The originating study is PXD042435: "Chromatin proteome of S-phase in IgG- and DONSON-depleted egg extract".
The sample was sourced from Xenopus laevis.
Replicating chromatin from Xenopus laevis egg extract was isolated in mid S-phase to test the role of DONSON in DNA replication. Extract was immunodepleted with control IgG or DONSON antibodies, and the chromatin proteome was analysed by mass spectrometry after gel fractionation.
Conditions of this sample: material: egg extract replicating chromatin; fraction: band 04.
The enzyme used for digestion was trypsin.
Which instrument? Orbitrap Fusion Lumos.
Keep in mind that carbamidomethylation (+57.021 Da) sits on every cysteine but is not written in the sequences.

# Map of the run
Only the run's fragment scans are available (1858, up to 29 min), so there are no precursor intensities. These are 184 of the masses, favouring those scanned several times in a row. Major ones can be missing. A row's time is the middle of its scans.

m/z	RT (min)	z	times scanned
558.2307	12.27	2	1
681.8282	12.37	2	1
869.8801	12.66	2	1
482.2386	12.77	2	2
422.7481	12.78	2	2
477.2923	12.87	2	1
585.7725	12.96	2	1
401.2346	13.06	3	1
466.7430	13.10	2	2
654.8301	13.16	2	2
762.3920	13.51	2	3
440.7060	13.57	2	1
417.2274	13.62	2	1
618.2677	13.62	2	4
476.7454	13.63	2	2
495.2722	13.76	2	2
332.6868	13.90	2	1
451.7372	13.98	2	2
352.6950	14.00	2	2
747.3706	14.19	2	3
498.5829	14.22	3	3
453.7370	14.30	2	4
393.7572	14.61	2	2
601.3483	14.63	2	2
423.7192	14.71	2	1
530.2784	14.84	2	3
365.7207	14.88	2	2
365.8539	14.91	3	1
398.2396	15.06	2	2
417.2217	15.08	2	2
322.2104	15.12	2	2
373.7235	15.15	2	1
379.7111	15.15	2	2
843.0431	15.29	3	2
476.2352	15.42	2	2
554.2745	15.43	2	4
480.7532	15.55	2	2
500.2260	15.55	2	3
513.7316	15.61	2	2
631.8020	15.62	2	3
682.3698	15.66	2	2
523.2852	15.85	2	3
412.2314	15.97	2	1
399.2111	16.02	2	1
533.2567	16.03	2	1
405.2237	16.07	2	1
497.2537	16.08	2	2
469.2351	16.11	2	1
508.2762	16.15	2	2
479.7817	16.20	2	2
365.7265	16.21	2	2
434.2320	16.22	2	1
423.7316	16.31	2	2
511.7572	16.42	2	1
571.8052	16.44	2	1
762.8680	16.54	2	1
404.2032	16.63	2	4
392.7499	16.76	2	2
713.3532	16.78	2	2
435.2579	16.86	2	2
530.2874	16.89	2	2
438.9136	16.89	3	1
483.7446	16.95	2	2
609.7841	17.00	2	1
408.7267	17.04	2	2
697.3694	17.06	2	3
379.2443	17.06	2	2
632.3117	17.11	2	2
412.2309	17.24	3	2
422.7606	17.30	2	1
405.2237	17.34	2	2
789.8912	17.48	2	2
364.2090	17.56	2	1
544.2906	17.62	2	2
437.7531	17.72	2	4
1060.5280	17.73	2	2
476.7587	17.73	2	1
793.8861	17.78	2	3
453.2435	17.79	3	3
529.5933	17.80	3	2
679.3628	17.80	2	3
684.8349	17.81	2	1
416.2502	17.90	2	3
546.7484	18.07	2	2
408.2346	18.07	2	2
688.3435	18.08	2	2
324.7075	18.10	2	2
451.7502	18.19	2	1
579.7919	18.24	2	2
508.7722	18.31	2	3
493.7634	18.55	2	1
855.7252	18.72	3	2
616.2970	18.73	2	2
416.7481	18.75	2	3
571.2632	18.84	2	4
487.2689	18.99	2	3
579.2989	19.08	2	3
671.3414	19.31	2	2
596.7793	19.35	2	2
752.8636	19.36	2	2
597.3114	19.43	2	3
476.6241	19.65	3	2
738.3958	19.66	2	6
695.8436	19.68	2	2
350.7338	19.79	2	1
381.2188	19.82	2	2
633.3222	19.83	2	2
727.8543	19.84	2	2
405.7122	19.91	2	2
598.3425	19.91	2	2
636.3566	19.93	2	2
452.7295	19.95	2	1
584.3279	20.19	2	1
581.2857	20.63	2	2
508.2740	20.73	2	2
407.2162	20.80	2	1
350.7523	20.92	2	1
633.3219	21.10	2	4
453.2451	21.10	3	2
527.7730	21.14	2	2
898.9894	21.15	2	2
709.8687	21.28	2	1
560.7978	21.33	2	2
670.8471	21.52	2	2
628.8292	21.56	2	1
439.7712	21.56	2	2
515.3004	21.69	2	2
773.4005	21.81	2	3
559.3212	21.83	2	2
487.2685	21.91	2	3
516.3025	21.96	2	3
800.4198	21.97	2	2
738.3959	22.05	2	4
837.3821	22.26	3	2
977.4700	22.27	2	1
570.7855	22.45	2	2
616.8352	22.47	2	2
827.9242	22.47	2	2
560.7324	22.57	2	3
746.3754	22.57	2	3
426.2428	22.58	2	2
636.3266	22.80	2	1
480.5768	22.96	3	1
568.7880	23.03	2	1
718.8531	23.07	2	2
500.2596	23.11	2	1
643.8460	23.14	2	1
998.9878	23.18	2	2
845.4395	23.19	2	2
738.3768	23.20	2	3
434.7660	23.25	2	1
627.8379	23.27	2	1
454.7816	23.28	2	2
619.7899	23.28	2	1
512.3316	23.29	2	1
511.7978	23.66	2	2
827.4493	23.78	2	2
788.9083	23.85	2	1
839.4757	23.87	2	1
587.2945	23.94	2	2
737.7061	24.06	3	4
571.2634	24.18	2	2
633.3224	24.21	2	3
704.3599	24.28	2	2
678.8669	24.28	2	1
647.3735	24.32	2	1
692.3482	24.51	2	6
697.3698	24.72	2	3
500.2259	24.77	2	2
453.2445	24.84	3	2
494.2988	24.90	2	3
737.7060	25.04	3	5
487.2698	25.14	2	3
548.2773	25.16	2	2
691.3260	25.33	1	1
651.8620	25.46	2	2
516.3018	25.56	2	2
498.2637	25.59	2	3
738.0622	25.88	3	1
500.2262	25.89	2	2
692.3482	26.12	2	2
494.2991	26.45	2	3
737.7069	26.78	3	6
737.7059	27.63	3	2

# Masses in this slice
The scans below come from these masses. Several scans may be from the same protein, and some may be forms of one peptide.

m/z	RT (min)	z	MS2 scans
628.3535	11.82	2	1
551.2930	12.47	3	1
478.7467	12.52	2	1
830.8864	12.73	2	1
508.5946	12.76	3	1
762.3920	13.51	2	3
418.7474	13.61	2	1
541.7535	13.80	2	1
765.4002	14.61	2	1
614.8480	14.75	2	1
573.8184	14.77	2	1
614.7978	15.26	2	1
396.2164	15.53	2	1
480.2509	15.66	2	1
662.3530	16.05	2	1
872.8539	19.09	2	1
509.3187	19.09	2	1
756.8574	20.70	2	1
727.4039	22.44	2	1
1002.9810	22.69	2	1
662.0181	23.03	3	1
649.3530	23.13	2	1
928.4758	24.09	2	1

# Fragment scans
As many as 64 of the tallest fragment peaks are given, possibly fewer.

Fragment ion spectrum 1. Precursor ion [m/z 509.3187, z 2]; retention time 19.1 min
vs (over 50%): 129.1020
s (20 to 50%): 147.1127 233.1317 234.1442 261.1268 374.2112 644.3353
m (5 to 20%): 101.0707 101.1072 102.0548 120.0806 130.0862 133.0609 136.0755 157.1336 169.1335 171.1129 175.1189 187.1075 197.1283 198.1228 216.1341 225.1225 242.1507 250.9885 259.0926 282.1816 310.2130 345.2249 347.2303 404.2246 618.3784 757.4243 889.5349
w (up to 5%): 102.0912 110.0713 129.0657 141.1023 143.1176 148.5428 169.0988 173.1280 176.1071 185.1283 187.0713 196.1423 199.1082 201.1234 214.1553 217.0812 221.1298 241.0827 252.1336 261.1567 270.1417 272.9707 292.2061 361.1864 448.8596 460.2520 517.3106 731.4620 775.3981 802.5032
Rank 1: KSALSALISK (very high, 99%)
Protein: Tyrosine-protein kinase BAZ1B (baz1b, A8DZJ1)
Marked peaks: [(101.1072, "a1+"), (129.1020, "y1-H2O+"), (130.0862, "y1-NH3+"), (147.1127, "y1+"), (198.1228, "b2-H2O+"), (199.1082, "b2-NH3+"), (216.1341, "b2+"), (234.1442, "y2+"), (270.1417, "b3-NH3+"), (347.2303, "y3+"), (618.3784, "y6+"), (731.4620, "y7+"), (802.5032, "y8+"), (889.5349, "y9+")]

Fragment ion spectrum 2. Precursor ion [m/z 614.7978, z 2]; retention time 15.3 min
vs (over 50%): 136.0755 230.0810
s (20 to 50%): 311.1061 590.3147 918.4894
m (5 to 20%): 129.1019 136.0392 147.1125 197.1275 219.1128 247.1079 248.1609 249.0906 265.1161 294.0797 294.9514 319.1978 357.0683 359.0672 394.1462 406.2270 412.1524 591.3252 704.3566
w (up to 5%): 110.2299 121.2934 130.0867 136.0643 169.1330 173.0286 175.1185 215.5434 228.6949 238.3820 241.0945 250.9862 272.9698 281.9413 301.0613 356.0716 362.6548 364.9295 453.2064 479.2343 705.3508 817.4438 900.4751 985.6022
Rank 1: YM[Oxidation]TLNPSSATK (very high, 99%)
Protein: Tyrosine-protein kinase BAZ1B (baz1b, A8DZJ1)
Marked peaks: [(129.1019, "y1-H2O+"), (130.0867, "y1-NH3+"), (136.0755, "imm Y"), (147.1125, "y1+"), (247.1079, "b2-CH4SO+"), (248.1609, "y2+"), (249.0906, "M[Oxidation]T internal"), (311.1061, "b2+"), (319.1978, "y3+"), (394.1462, "b3-H2O+"), (406.2270, "y4+"), (412.1524, "b3+"), (590.3147, "y6+"), (704.3566, "y7+"), (817.4438, "y8+"), (900.4751, "y9-H2O+"), (918.4894, "y9+")]

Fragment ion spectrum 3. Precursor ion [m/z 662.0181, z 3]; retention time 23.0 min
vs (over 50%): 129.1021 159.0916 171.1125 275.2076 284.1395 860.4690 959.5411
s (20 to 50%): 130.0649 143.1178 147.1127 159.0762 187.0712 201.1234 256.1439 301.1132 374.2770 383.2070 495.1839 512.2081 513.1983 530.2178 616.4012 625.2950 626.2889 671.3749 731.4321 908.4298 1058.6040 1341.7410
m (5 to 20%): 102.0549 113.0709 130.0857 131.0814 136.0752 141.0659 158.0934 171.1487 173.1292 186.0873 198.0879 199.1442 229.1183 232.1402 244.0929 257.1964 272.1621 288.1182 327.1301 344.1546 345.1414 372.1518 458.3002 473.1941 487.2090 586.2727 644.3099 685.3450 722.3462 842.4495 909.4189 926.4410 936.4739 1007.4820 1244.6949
Rank 1: IGTGENAPWVVEDELVKK (very high, 99%)
Protein: Tyrosine-protein kinase BAZ1B (baz1b, A8DZJ1)
Marked peaks: [(102.0549, "imm E"), (129.1021, "y1-H2O+"), (130.0857, "y1-NH3+"), (131.0814, "GT-CO internal"), (141.0659, "GT-H2O internal"), (143.1178, "a2+"), (147.1127, "y1+"), (158.0934, "NA-CO internal"), (159.0762, "GT internal"), (159.0916, "imm W"), (171.1125, "b2+"), (171.1487, "VV-CO internal"), (186.0873, "NA internal"), (187.0712, "GE internal"), (199.1442, "VV internal"), (201.1234, "VE-CO internal"), (229.1183, "VE internal"), (244.0929, "EN internal"), (256.1439, "PW-CO internal"), (257.1964, "y2-H2O+"), (272.1621, "b3+"), (275.2076, "y2+"), (284.1395, "PW internal"), (288.1182, "TGE internal"), (301.1132, "GEN internal"), (345.1414, "GTGE internal"), (372.1518, "GENA internal"), (374.2770, "y3+"), (383.2070, "PWV internal"), (616.4012, "y5+"), (625.2950, "b7-H2O+"), (671.3749, "y11++"), (722.3462, "b8-H2O+"), (731.4321, "y6+"), (842.4495, "y7-H2O+"), (860.4690, "y7+"), (908.4298, "b9-H2O+"), (909.4189, "b9-NH3+"), (926.4410, "b9+"), (959.5411, "y8+"), (1007.4820, "b10-H2O+"), (1058.6040, "y9+"), (1244.6949, "y10+"), (1341.7410, "y11+")]

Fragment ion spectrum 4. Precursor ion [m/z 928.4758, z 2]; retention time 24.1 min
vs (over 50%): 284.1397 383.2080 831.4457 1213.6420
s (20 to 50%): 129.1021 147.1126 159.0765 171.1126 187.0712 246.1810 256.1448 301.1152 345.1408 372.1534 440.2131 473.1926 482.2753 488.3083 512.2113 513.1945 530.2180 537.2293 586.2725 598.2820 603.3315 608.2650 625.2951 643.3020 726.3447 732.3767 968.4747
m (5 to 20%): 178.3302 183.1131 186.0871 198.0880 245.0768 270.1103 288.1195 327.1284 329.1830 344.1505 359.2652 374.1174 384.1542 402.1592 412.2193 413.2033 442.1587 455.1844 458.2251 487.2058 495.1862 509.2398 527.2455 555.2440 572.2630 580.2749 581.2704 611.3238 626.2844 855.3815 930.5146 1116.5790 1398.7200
Relative to scan 3, this peptide measures about 128.10 Da lighter. Shared peaks include that scan's b2+ and y1+. Shifted by that mass: that scan's y3+ to 246.1810 (y2+ here), y5+ to 488.3083 (y4+ here), y6+ to 603.3315 (y5+ here), y7+ to 732.3767 (y6+ here), y8+ to 831.4457 (y7+ here).
Rank 1: IGTGENAPWVVEDELVK (very high, 99%)
Protein: Tyrosine-protein kinase BAZ1B (baz1b, A8DZJ1)
Marked peaks: [(129.1021, "y1-H2O+"), (147.1126, "y1+"), (171.1126, "b2+"), (246.1810, "y2+"), (270.1103, "TGE-H2O internal"), (288.1195, "TGE internal"), (301.1152, "GEN internal"), (329.1830, "b4+"), (345.1408, "GTGE internal"), (359.2652, "y3+"), (372.1534, "GENA internal"), (374.1174, "EDE internal"), (383.2080, "PWV internal"), (402.1592, "TGEN internal"), (440.2131, "b5-H2O+"), (458.2251, "b5+"), (482.2753, "PWVV internal"), (487.2058, "EDEL internal"), (488.3083, "y4+"), (555.2440, "b6-NH3+"), (572.2630, "b6+"), (603.3315, "y5+"), (625.2951, "b7-H2O+"), (626.2844, "b7-NH3+"), (643.3020, "b7+"), (726.3447, "PWVVED internal"), (732.3767, "y6+"), (831.4457, "y7+"), (930.5146, "y8+"), (1116.5790, "y9+"), (1213.6420, "y10+"), (1398.7200, "y12+")]

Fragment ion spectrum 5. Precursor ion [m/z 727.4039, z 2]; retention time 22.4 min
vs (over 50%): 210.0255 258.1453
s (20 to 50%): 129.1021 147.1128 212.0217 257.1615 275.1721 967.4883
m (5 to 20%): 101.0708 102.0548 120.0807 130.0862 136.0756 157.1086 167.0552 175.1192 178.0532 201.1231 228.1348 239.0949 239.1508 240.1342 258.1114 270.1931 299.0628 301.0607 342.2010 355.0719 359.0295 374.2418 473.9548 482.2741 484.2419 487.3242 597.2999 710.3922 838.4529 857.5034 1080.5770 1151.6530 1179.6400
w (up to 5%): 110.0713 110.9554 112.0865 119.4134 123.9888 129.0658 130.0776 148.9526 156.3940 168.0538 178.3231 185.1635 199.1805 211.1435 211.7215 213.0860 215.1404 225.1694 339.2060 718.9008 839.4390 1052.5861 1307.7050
Rank 1: RLPDDLQELVQK (very high, 99%)
Protein: Tyrosine-protein kinase BAZ1B (baz1b, A8DZJ1)
Marked peaks: [(101.0708, "imm Q"), (102.0548, "imm E"), (112.0865, "imm R-NH3"), (129.1021, "y1-H2O+"), (130.0862, "y1-NH3+"), (147.1128, "y1+"), (257.1615, "y2-H2O+"), (258.1453, "y2-NH3+"), (270.1931, "b2+"), (275.1721, "y2+"), (342.2010, "ELV internal"), (374.2418, "y3+"), (482.2741, "b4+"), (484.2419, "b8++"), (487.3242, "y4+"), (597.2999, "b5+"), (710.3922, "b6+"), (718.9008, "prec-NH3++"), (838.4529, "b7+"), (857.5034, "y7+"), (967.4883, "b8+"), (1080.5770, "b9+"), (1179.6400, "b10+"), (1307.7050, "b11+")]

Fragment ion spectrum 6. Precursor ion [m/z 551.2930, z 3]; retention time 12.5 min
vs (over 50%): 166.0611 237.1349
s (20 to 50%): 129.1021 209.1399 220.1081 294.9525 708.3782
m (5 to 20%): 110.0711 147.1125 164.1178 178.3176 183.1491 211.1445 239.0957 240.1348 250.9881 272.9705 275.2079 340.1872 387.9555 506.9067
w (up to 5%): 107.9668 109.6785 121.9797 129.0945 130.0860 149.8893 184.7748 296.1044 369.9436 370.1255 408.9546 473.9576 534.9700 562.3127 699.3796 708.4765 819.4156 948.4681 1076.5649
Rank 1: VHPLEKEEQASEKK (very high, 99%)
Protein: Tyrosine-protein kinase BAZ1B (baz1b, A8DZJ1)
Marked peaks: [(110.0711, "imm H"), (129.1021, "y1-H2O+"), (130.0860, "y1-NH3+"), (147.1125, "y1+"), (183.1491, "PL-CO internal"), (209.1399, "a2+"), (211.1445, "PL internal"), (237.1349, "b2+"), (275.2079, "y2+"), (340.1872, "PLE internal"), (562.3127, "y5+"), (699.3796, "y12-H2O++"), (708.3782, "y12++"), (819.4156, "y7+"), (948.4681, "y8+"), (1076.5649, "y9+")]

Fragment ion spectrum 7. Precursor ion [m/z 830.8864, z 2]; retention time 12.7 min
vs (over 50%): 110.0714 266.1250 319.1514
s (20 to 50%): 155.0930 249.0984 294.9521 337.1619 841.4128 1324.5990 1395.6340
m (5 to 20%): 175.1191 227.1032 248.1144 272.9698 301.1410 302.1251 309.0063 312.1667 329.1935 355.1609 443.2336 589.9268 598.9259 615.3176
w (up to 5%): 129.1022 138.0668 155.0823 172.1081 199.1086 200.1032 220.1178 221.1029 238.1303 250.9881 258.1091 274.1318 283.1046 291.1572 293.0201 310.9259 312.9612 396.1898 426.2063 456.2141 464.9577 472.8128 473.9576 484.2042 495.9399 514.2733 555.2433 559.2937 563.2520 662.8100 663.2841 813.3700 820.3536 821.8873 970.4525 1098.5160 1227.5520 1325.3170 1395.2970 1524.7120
Rank 1: HQAPEQEPETANPGR (very high, 99%)
Protein: a variant or close relative of Tyrosine-protein kinase BAZ1B (baz1b, A8DZJ1)
Marked peaks: [(110.0714, "imm H"), (155.0823, "PG internal"), (172.1081, "QA-CO internal"), (175.1191, "y1+"), (199.1086, "PE-CO internal"), (200.1032, "QA internal"), (227.1032, "PE internal"), (238.1303, "a2+"), (248.1144, "b2-H2O+"), (249.0984, "b2-NH3+"), (258.1091, "EQ internal"), (266.1250, "b2+"), (312.1667, "y3-NH3+"), (319.1514, "b3-H2O+"), (329.1935, "y3+"), (337.1619, "b3+"), (355.1609, "PEQ internal"), (426.2063, "y4-NH3+"), (443.2336, "y4+"), (484.2042, "PEQE internal"), (514.2733, "y5+"), (563.2520, "b5+"), (615.3176, "y6+"), (662.8100, "y12++"), (820.3536, "b7+"), (821.8873, "prec-H2O++"), (841.4128, "y8+"), (970.4525, "y9+"), (1098.5160, "y10+"), (1227.5520, "y11+"), (1324.5990, "y12+"), (1395.6340, "y13+")]

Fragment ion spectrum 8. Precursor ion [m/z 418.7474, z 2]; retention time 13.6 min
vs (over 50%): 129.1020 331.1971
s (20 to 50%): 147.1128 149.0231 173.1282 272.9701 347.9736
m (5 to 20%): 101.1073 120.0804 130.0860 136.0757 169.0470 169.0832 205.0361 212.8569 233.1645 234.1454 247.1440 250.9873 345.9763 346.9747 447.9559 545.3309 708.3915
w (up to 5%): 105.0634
Rank 1: KYTLPSK (high, 90%)
Protein: Tyrosine-protein kinase BAZ1B (baz1b, A8DZJ1)
Marked peaks: [(101.1073, "a1+"), (129.1020, "y1-H2O+"), (130.0860, "y1-NH3+"), (136.0757, "imm Y"), (147.1128, "y1+"), (234.1454, "y2+"), (331.1971, "y3+"), (545.3309, "y5+"), (708.3915, "y6+")]

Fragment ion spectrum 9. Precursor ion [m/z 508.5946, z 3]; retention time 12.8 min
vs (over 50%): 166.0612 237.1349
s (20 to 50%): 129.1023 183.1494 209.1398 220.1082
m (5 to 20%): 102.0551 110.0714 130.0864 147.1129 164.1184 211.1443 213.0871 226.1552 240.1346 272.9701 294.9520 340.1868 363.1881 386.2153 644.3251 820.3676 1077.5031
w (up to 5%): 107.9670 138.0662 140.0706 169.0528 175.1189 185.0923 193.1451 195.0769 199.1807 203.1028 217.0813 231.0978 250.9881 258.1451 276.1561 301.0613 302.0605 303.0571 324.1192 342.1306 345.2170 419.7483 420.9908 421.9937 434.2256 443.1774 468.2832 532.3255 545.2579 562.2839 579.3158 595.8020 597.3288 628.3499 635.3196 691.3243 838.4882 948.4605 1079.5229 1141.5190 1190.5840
Relative to scan 6, this peptide measures about 128.10 Da lighter. Recurring here: that scan's b2+ and y1+. Shifted by that mass, divided by the ion's charge: scan 6's y5+ to 434.2256 (y4+ here), y7+ to 691.3243 (y6+ here), y8+ to 820.3676 (y7+ here), y9+ to 948.4605 (y8+ here), y12++ to 644.3251 (y11++ here).
Rank 1: VHPLEKEEQASEK (very high, 99%)
Protein: Tyrosine-protein kinase BAZ1B (baz1b, A8DZJ1)
Marked peaks: [(102.0551, "imm E"), (110.0714, "imm H"), (129.1023, "y1-H2O+"), (130.0864, "y1-NH3+"), (147.1129, "y1+"), (183.1494, "PL-CO internal"), (209.1398, "a2+"), (211.1443, "PL internal"), (217.0813, "SE internal"), (237.1349, "b2+"), (258.1451, "y2-H2O+"), (276.1561, "y2+"), (340.1868, "PLE internal"), (363.1881, "y3+"), (434.2256, "y4+"), (468.2832, "PLEK internal"), (545.2579, "y5-NH3+"), (562.2839, "y5+"), (595.8020, "y10++"), (597.3288, "PLEKE internal"), (635.3196, "y11-H2O++"), (644.3251, "y11++"), (691.3243, "y6+"), (820.3676, "y7+"), (948.4605, "y8+"), (1077.5031, "y9+"), (1190.5840, "y10+")]

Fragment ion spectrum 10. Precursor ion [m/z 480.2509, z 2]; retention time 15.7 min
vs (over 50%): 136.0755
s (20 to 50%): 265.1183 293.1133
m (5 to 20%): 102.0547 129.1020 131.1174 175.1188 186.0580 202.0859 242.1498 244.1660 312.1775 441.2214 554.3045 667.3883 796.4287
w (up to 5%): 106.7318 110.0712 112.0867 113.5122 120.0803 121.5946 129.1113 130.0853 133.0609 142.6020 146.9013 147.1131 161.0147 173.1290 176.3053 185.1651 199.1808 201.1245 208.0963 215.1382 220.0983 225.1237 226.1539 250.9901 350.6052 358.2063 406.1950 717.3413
Rank 1: YELLEHR (very high, 99%)
Protein: Tyrosine-protein kinase BAZ1B (baz1b, A8DZJ1)
Marked peaks: [(102.0547, "imm E"), (110.0712, "imm H"), (112.0867, "imm R-NH3"), (136.0755, "imm Y"), (175.1188, "y1+"), (265.1183, "a2+"), (293.1133, "b2+"), (312.1775, "y2+"), (406.1950, "b3+"), (441.2214, "y3+"), (554.3045, "y4+"), (667.3883, "y5+"), (796.4287, "y6+")]

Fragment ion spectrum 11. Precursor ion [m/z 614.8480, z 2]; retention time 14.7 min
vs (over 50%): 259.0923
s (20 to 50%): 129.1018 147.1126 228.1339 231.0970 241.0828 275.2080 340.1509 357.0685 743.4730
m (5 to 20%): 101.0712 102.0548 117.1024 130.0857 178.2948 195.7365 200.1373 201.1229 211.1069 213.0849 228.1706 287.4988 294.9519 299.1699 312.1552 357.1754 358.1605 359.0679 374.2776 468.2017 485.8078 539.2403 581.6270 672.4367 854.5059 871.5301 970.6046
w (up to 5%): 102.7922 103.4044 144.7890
Rank 1: EEVQAANIVKK (very high, 99%)
Protein: a variant or close relative of Tyrosine-protein kinase BAZ1B (baz1b, A8DZJ1)
Marked peaks: [(101.0712, "imm Q"), (102.0548, "a1+"), (129.1018, "y1-H2O+"), (130.0857, "y1-NH3+"), (147.1126, "y1+"), (200.1373, "VQ-CO internal"), (228.1339, "VQ internal"), (228.1706, "VK internal"), (231.0970, "a2+"), (241.0828, "b2-H2O+"), (259.0923, "b2+"), (275.2080, "y2+"), (299.1699, "VQA internal"), (340.1509, "b3-H2O+"), (357.1754, "EVQ internal"), (358.1605, "b3+"), (374.2776, "y3+"), (468.2017, "b4-H2O+"), (485.8078, "y9++"), (539.2403, "b5-H2O+"), (672.4367, "y6+"), (743.4730, "y7+"), (854.5059, "y8-NH3+"), (871.5301, "y8+"), (970.6046, "y9+")]

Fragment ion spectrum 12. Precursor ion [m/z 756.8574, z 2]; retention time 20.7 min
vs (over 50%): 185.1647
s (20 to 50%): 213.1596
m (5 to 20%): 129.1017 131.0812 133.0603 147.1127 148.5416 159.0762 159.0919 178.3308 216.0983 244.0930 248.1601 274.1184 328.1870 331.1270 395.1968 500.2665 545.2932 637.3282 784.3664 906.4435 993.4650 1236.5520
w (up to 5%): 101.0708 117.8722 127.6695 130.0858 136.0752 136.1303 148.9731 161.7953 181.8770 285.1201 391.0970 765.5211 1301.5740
Rank 1: LVDQSWM[Oxidation]EIM[Oxidation]TK (very high, 99%)
Protein: Tyrosine-protein kinase BAZ1B (baz1b, A8DZJ1)
Marked peaks: [(101.0708, "imm Q"), (129.1017, "y1-H2O+"), (130.0858, "y1-NH3+"), (147.1127, "y1+"), (159.0919, "imm W"), (185.1647, "a2+"), (213.1596, "b2+"), (216.0983, "QS internal"), (244.0930, "DQ internal"), (248.1601, "y2+"), (274.1184, "SW internal"), (328.1870, "b3+"), (331.1270, "DQS internal"), (395.1968, "y3+"), (637.3282, "y5+"), (784.3664, "y6+"), (906.4435, "y7-CH4SO+"), (993.4650, "y8-CH4SO+"), (1236.5520, "y10-CH4SO+")]

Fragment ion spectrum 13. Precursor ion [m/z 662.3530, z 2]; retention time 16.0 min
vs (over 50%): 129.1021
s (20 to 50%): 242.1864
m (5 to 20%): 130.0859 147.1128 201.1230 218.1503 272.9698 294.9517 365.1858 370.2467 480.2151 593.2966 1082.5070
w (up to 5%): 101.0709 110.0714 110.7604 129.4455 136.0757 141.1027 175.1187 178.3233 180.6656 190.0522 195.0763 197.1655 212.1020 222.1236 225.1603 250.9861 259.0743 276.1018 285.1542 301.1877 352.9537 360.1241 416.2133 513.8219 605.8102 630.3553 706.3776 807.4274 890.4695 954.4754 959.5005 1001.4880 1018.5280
Rank 1: LKQM[Oxidation]TLLDM[Oxidation]AK (very high, 99%)
Protein: Tyrosine-protein kinase BAZ1B (baz1b, A8DZJ1)
Marked peaks: [(101.0709, "imm Q"), (129.1021, "y1-H2O+"), (130.0859, "y1-NH3+"), (147.1128, "y1+"), (201.1230, "y2-NH3+"), (218.1503, "y2+"), (225.1603, "b2-NH3+"), (242.1864, "b2+"), (301.1877, "y3-CH4SO+"), (365.1858, "y3+"), (370.2467, "b3+"), (416.2133, "y4-CH4SO+"), (480.2151, "y4+"), (593.2966, "y5+"), (605.8102, "y10++"), (630.3553, "prec-CH4SO++"), (706.3776, "y6+"), (807.4274, "y7+"), (890.4695, "y8-CH4SO+"), (954.4754, "y8+"), (1018.5280, "y9-CH4SO+"), (1082.5070, "y9+")]

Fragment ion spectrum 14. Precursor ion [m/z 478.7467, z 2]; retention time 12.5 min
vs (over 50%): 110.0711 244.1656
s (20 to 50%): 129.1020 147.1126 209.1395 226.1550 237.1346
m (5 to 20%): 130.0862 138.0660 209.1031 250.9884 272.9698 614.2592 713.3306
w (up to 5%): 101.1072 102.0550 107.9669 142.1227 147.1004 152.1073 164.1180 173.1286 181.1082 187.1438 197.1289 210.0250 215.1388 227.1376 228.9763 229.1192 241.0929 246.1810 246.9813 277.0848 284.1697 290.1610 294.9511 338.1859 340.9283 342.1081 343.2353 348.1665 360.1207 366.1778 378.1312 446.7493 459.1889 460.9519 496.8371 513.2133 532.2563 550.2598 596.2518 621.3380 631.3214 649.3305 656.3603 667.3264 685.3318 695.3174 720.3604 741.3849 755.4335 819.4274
Rank 1: HVEM[Oxidation]TVPK (very high, 99%)
Protein: a variant or close relative of Tyrosine-protein kinase BAZ1B (baz1b, A8DZJ1)
Marked peaks: [(101.1072, "imm K"), (102.0550, "imm E"), (110.0711, "imm H"), (129.1020, "y1-H2O+"), (130.0862, "y1-NH3+"), (147.1126, "y1+"), (197.1289, "VP internal"), (209.1395, "a2+"), (226.1550, "y2-H2O+"), (227.1376, "y2-NH3+"), (229.1192, "VE internal"), (237.1346, "b2+"), (244.1656, "y2+"), (277.0848, "EM[Oxidation] internal"), (338.1859, "a3+"), (343.2353, "y3+"), (348.1665, "b3-H2O+"), (360.1207, "EM[Oxidation]T-H2O internal"), (366.1778, "b3+"), (378.1312, "EM[Oxidation]T internal"), (446.7493, "prec-CH4SO++"), (513.2133, "b4+"), (550.2598, "b5-CH4SO+"), (596.2518, "b5-H2O+"), (614.2592, "b5+"), (649.3305, "b6-CH4SO+"), (656.3603, "y6-CH4SO+"), (685.3318, "a6+"), (695.3174, "b6-H2O+"), (713.3306, "b6+"), (720.3604, "y6+"), (755.4335, "y7-CH4SO+"), (819.4274, "y7+")]

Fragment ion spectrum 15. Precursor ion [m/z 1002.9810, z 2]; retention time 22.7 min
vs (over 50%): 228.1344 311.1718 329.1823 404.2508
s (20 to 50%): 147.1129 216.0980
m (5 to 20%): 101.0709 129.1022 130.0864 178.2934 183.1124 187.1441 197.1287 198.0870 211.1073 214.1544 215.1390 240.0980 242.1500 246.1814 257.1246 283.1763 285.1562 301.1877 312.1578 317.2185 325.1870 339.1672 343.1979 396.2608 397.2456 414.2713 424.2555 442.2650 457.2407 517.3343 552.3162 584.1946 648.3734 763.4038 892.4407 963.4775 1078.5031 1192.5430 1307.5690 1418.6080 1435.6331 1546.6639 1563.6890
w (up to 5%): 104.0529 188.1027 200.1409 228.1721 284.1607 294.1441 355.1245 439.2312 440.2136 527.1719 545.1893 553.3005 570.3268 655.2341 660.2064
Rank 1: INTLQQDNDAEDMISAVK (very high, 99%)
Protein: a variant or close relative of Tyrosine-protein kinase BAZ1B (baz1b, A8DZJ1)
Marked peaks: [(101.0709, "imm Q"), (104.0529, "imm M"), (129.1022, "y1-H2O+"), (130.0864, "y1-NH3+"), (147.1129, "y1+"), (187.1441, "TL-CO internal"), (188.1027, "NT-CO internal"), (197.1287, "TL-H2O internal"), (198.0870, "NT-H2O internal"), (200.1409, "a2+"), (211.1073, "b2-NH3+"), (214.1544, "LQ-CO internal"), (215.1390, "TL internal"), (216.0980, "NT internal"), (228.1344, "b2+"), (228.1721, "y2-H2O+"), (242.1500, "LQ internal"), (246.1814, "y2+"), (257.1246, "QQ internal"), (301.1877, "a3+"), (311.1718, "b3-H2O+"), (312.1578, "b3-NH3+"), (317.2185, "y3+"), (325.1870, "TLQ-H2O internal"), (329.1823, "b3+"), (343.1979, "TLQ internal"), (404.2508, "y4+"), (414.2713, "a4+"), (424.2555, "b4-H2O+"), (442.2650, "b4+"), (457.2407, "NTLQ internal"), (517.3343, "y5+"), (552.3162, "b5-H2O+"), (553.3005, "b5-NH3+"), (570.3268, "b5+"), (648.3734, "y6+"), (763.4038, "y7+"), (892.4407, "y8+"), (963.4775, "y9+"), (1078.5031, "y10+"), (1192.5430, "y11+"), (1307.5690, "y12+"), (1418.6080, "y13-NH3+"), (1435.6331, "y13+"), (1546.6639, "y14-NH3+"), (1563.6890, "y14+")]

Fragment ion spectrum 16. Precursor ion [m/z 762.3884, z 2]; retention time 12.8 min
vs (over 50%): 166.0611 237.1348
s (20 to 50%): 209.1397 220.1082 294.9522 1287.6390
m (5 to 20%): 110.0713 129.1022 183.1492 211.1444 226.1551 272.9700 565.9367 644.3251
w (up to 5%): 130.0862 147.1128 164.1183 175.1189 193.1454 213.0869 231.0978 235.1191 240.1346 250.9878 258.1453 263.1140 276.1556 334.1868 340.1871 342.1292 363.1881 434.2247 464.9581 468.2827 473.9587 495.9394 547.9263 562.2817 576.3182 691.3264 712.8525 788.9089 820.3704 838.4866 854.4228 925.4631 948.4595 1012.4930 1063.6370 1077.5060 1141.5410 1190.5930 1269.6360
The same neutral mass as scan 9, in a different charge state and at about the same time. Shared peaks include scan 9's y4+, y5+, y6+, y7+, y8+, y9+, y10+ and y11++.
Rank 1: VHPLEKEEQASEK (very high, 99%)
Protein: Tyrosine-protein kinase BAZ1B (baz1b, A8DZJ1)
Marked peaks: [(110.0713, "imm H"), (129.1022, "y1-H2O+"), (130.0862, "y1-NH3+"), (147.1128, "y1+"), (183.1492, "PL-CO internal"), (209.1397, "a2+"), (211.1444, "PL internal"), (235.1191, "HP internal"), (237.1348, "b2+"), (258.1453, "y2-H2O+"), (276.1556, "y2+"), (334.1868, "b3+"), (340.1871, "PLE internal"), (363.1881, "y3+"), (434.2247, "y4+"), (468.2827, "PLEK internal"), (562.2817, "y5+"), (576.3182, "b5+"), (644.3251, "y11++"), (691.3264, "y6+"), (712.8525, "y12++"), (820.3704, "y7+"), (948.4595, "y8+"), (1077.5060, "y9+"), (1190.5930, "y10+"), (1269.6360, "y11-H2O+"), (1287.6390, "y11+")]

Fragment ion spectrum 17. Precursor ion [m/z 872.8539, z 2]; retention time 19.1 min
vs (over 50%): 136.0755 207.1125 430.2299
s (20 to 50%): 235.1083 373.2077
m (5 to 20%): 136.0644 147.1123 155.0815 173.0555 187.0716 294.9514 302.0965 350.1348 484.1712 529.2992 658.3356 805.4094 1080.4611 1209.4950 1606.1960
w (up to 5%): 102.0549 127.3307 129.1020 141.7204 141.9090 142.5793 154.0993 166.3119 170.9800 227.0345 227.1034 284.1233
Rank 1: YADGEECDFEVGPEK (very high, 99%)
Protein: Tyrosine-protein kinase BAZ1B (baz1b, A8DZJ1)
Marked peaks: [(102.0549, "imm E"), (129.1020, "y1-H2O+"), (136.0755, "imm Y"), (147.1123, "y1+"), (155.0815, "GP internal"), (173.0555, "DG internal"), (187.0716, "AD internal"), (207.1125, "a2+"), (227.1034, "PE internal"), (235.1083, "b2+"), (284.1233, "GPE internal"), (302.0965, "DGE internal"), (350.1348, "b3+"), (373.2077, "y3+"), (430.2299, "y4+"), (529.2992, "y5+"), (658.3356, "y6+"), (805.4094, "y7+"), (1080.4611, "y9+"), (1209.4950, "y10+")]

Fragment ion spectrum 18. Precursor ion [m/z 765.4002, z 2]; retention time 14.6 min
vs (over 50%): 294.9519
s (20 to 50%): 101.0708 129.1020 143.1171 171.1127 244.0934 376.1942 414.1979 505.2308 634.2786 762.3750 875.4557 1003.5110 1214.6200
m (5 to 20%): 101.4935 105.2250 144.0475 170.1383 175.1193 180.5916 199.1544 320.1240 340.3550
Rank 1: VAQDIQLKEESNR (very high, 99%)
Protein: Tyrosine-protein kinase BAZ1B (baz1b, A8DZJ1)
Marked peaks: [(101.0708, "imm Q"), (143.1171, "a2+"), (171.1127, "b2+"), (175.1193, "y1+"), (244.0934, "QD internal"), (376.1942, "y3+"), (414.1979, "b4+"), (505.2308, "y4+"), (634.2786, "y5+"), (762.3750, "y6+"), (875.4557, "y7+"), (1003.5110, "y8+")]

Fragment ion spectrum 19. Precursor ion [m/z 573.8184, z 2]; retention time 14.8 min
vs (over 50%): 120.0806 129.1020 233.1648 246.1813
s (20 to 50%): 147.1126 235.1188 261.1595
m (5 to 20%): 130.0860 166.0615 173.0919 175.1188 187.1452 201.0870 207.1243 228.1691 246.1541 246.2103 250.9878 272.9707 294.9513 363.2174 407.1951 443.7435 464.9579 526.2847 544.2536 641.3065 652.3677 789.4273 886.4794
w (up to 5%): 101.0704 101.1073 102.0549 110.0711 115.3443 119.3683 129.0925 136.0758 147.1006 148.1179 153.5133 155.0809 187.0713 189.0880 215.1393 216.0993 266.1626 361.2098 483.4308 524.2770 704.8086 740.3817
Rank 1: FLPHKYDVK (very high, 99%)
Protein: Tyrosine-protein kinase BAZ1B (baz1b, A8DZJ1)
Marked peaks: [(101.1073, "imm K"), (110.0711, "imm H"), (120.0806, "imm F"), (129.1020, "y1-H2O+"), (130.0860, "y1-NH3+"), (136.0758, "imm Y"), (147.1126, "y1+"), (148.1179, "y1+ M+1"), (207.1243, "PH-CO internal"), (228.1691, "y2-H2O+"), (233.1648, "a2+"), (235.1188, "PH internal"), (246.1813, "y2+"), (261.1595, "b2+"), (266.1626, "HK internal"), (361.2098, "y3+"), (363.2174, "PHK internal"), (407.1951, "KYD internal"), (443.7435, "y7++"), (524.2770, "y4+"), (544.2536, "HKYD internal"), (641.3065, "PHKYD internal"), (652.3677, "y5+"), (789.4273, "y6+"), (886.4794, "y7+")]

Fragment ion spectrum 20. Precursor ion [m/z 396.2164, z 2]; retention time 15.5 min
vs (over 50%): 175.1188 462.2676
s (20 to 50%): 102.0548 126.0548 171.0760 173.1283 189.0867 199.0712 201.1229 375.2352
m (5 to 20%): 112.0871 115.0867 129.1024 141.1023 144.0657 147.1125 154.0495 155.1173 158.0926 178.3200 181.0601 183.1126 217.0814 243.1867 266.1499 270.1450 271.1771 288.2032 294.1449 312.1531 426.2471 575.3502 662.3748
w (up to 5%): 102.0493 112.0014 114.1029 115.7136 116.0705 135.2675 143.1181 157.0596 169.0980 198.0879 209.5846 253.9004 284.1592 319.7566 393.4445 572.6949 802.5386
Rank 1: ESLSSLR (very high, 98%)
Protein: Tyrosine-protein kinase BAZ1B (baz1b, A8DZJ1)
Marked peaks: [(102.0548, "a1+"), (112.0871, "imm R-NH3"), (158.0926, "y1-NH3+"), (173.1283, "SL-CO internal"), (175.1188, "y1+"), (183.1126, "SL-H2O internal"), (189.0867, "a2+"), (199.0712, "b2-H2O+"), (201.1229, "SL internal"), (217.0814, "b2+"), (271.1771, "y2-NH3+"), (288.2032, "y2+"), (312.1531, "b3-H2O+"), (375.2352, "y3+"), (462.2676, "y4+"), (575.3502, "y5+")]

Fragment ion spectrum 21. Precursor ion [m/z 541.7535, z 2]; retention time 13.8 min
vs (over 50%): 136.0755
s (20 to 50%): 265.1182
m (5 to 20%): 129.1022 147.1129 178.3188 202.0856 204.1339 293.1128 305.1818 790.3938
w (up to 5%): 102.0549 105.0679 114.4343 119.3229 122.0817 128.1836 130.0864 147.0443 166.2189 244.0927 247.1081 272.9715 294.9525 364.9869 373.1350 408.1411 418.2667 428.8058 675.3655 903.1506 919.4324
Rank 1: YEDQEITGK (moderate, 75%) / YEDQELTGK (very low, 20%)
Protein: a variant or close relative of Tyrosine-protein kinase BAZ1B (baz1b, A8DZJ1)
Marked peaks for the leading candidate: [(102.0549, "imm E"), (129.1022, "y1-H2O+"), (130.0864, "y1-NH3+"), (136.0755, "imm Y"), (147.1129, "y1+"), (204.1339, "y2+"), (244.0927, "DQ internal"), (265.1182, "a2+"), (293.1128, "b2+"), (305.1818, "y3+"), (373.1350, "EDQ internal"), (408.1411, "b3+"), (418.2667, "y4+"), (675.3655, "y6+"), (790.3938, "y7+"), (919.4324, "y8+")]

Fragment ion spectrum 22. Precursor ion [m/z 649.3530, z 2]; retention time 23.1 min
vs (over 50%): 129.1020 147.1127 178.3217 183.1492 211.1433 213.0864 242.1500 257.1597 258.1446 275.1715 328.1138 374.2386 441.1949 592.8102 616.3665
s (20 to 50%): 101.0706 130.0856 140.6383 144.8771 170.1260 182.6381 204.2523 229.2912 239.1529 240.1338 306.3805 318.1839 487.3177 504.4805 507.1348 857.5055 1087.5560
Relative to scan 5, the neutral mass is about 156.10 Da lighter. Shared peaks include that scan's y1+, y2+, y3+, y4+ and y7+. Moved by the same mass: scan 5's b5+ to 441.1949 (b4+ here).
Rank 1: LPDDLQELVQK (very high, 99%)
Protein: Tyrosine-protein kinase BAZ1B (baz1b, A8DZJ1)
Marked peaks: [(101.0706, "imm Q"), (129.1020, "y1-H2O+"), (130.0856, "y1-NH3+"), (147.1127, "y1+"), (183.1492, "a2+"), (211.1433, "b2+"), (213.0864, "PD internal"), (242.1500, "LQ internal"), (257.1597, "y2-H2O+"), (258.1446, "y2-NH3+"), (275.1715, "y2+"), (328.1138, "PDD internal"), (374.2386, "y3+"), (441.1949, "b4+"), (487.3177, "y4+"), (592.8102, "y10++"), (616.3665, "y5+"), (857.5055, "y7+"), (1087.5560, "y9+")]

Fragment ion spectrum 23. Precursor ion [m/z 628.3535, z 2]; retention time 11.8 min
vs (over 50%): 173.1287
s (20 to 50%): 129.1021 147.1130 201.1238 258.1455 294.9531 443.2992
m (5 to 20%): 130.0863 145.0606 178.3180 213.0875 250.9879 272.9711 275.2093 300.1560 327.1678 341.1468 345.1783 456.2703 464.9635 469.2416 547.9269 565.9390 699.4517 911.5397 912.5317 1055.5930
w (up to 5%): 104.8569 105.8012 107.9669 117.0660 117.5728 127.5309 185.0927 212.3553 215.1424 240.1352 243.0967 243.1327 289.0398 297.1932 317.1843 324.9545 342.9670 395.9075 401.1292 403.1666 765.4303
Rank 1: SLGSPDQKPAKK (very high, 99%)
Protein: Tyrosine-protein kinase BAZ1B (baz1b, A8DZJ1)
Marked peaks: [(117.0660, "GS-CO internal"), (129.1021, "y1-H2O+"), (130.0863, "y1-NH3+"), (145.0606, "GS internal"), (147.1130, "y1+"), (173.1287, "a2+"), (185.0927, "SP internal"), (201.1238, "b2+"), (213.0875, "PD internal"), (240.1352, "b3-H2O+"), (258.1455, "b3+"), (275.2093, "y2+"), (297.1932, "KPA internal"), (317.1843, "a4+"), (327.1678, "b4-H2O+"), (341.1468, "PDQ internal"), (345.1783, "b4+"), (443.2992, "y4+"), (456.2703, "y8++"), (469.2416, "PDQK internal"), (699.4517, "y6+"), (911.5397, "y8+"), (1055.5930, "y10+")]

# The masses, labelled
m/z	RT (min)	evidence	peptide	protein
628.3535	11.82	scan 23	SLGSPDQKPAKK	baz1b
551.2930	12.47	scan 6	VHPLEKEEQASEKK	baz1b
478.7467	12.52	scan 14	HVEM[Oxidation]TVPK	a variant or close relative of baz1b
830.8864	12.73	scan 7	HQAPEQEPETANPGR	a variant or close relative of baz1b
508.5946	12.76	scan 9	VHPLEKEEQASEK	baz1b
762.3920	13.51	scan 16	VHPLEKEEQASEK	baz1b
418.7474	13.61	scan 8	KYTLPSK	baz1b
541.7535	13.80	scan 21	YEDQEITGK (I or L uncertain)	a variant or close relative of baz1b
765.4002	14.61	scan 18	VAQDIQLKEESNR	baz1b
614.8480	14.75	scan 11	EEVQAANIVKK	a variant or close relative of baz1b
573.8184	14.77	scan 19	FLPHKYDVK	baz1b
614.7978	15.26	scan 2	YM[Oxidation]TLNPSSATK	baz1b
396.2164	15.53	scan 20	ESLSSLR	baz1b
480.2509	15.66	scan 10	YELLEHR	baz1b
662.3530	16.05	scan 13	LKQM[Oxidation]TLLDM[Oxidation]AK	baz1b
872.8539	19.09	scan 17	YADGEECDFEVGPEK	baz1b
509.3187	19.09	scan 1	KSALSALISK	baz1b
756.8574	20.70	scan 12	LVDQSWM[Oxidation]EIM[Oxidation]TK	baz1b
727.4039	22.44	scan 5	RLPDDLQELVQK	baz1b
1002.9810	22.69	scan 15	INTLQQDNDAEDMISAVK	a variant or close relative of baz1b
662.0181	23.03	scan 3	IGTGENAPWVVEDELVKK	baz1b
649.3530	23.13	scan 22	LPDDLQELVQK	baz1b
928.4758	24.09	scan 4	IGTGENAPWVVEDELVK	baz1b

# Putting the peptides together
- Scans 1, 2, 3, 4, 5, 6, 7, 8, 9, 10, 11, 12, 13, 14, 15, 16, 17, 18, 19, 20, 21, 22 and 23: 22 peptides of Tyrosine-protein kinase BAZ1B (baz1b, A8DZJ1) or of its close relatives.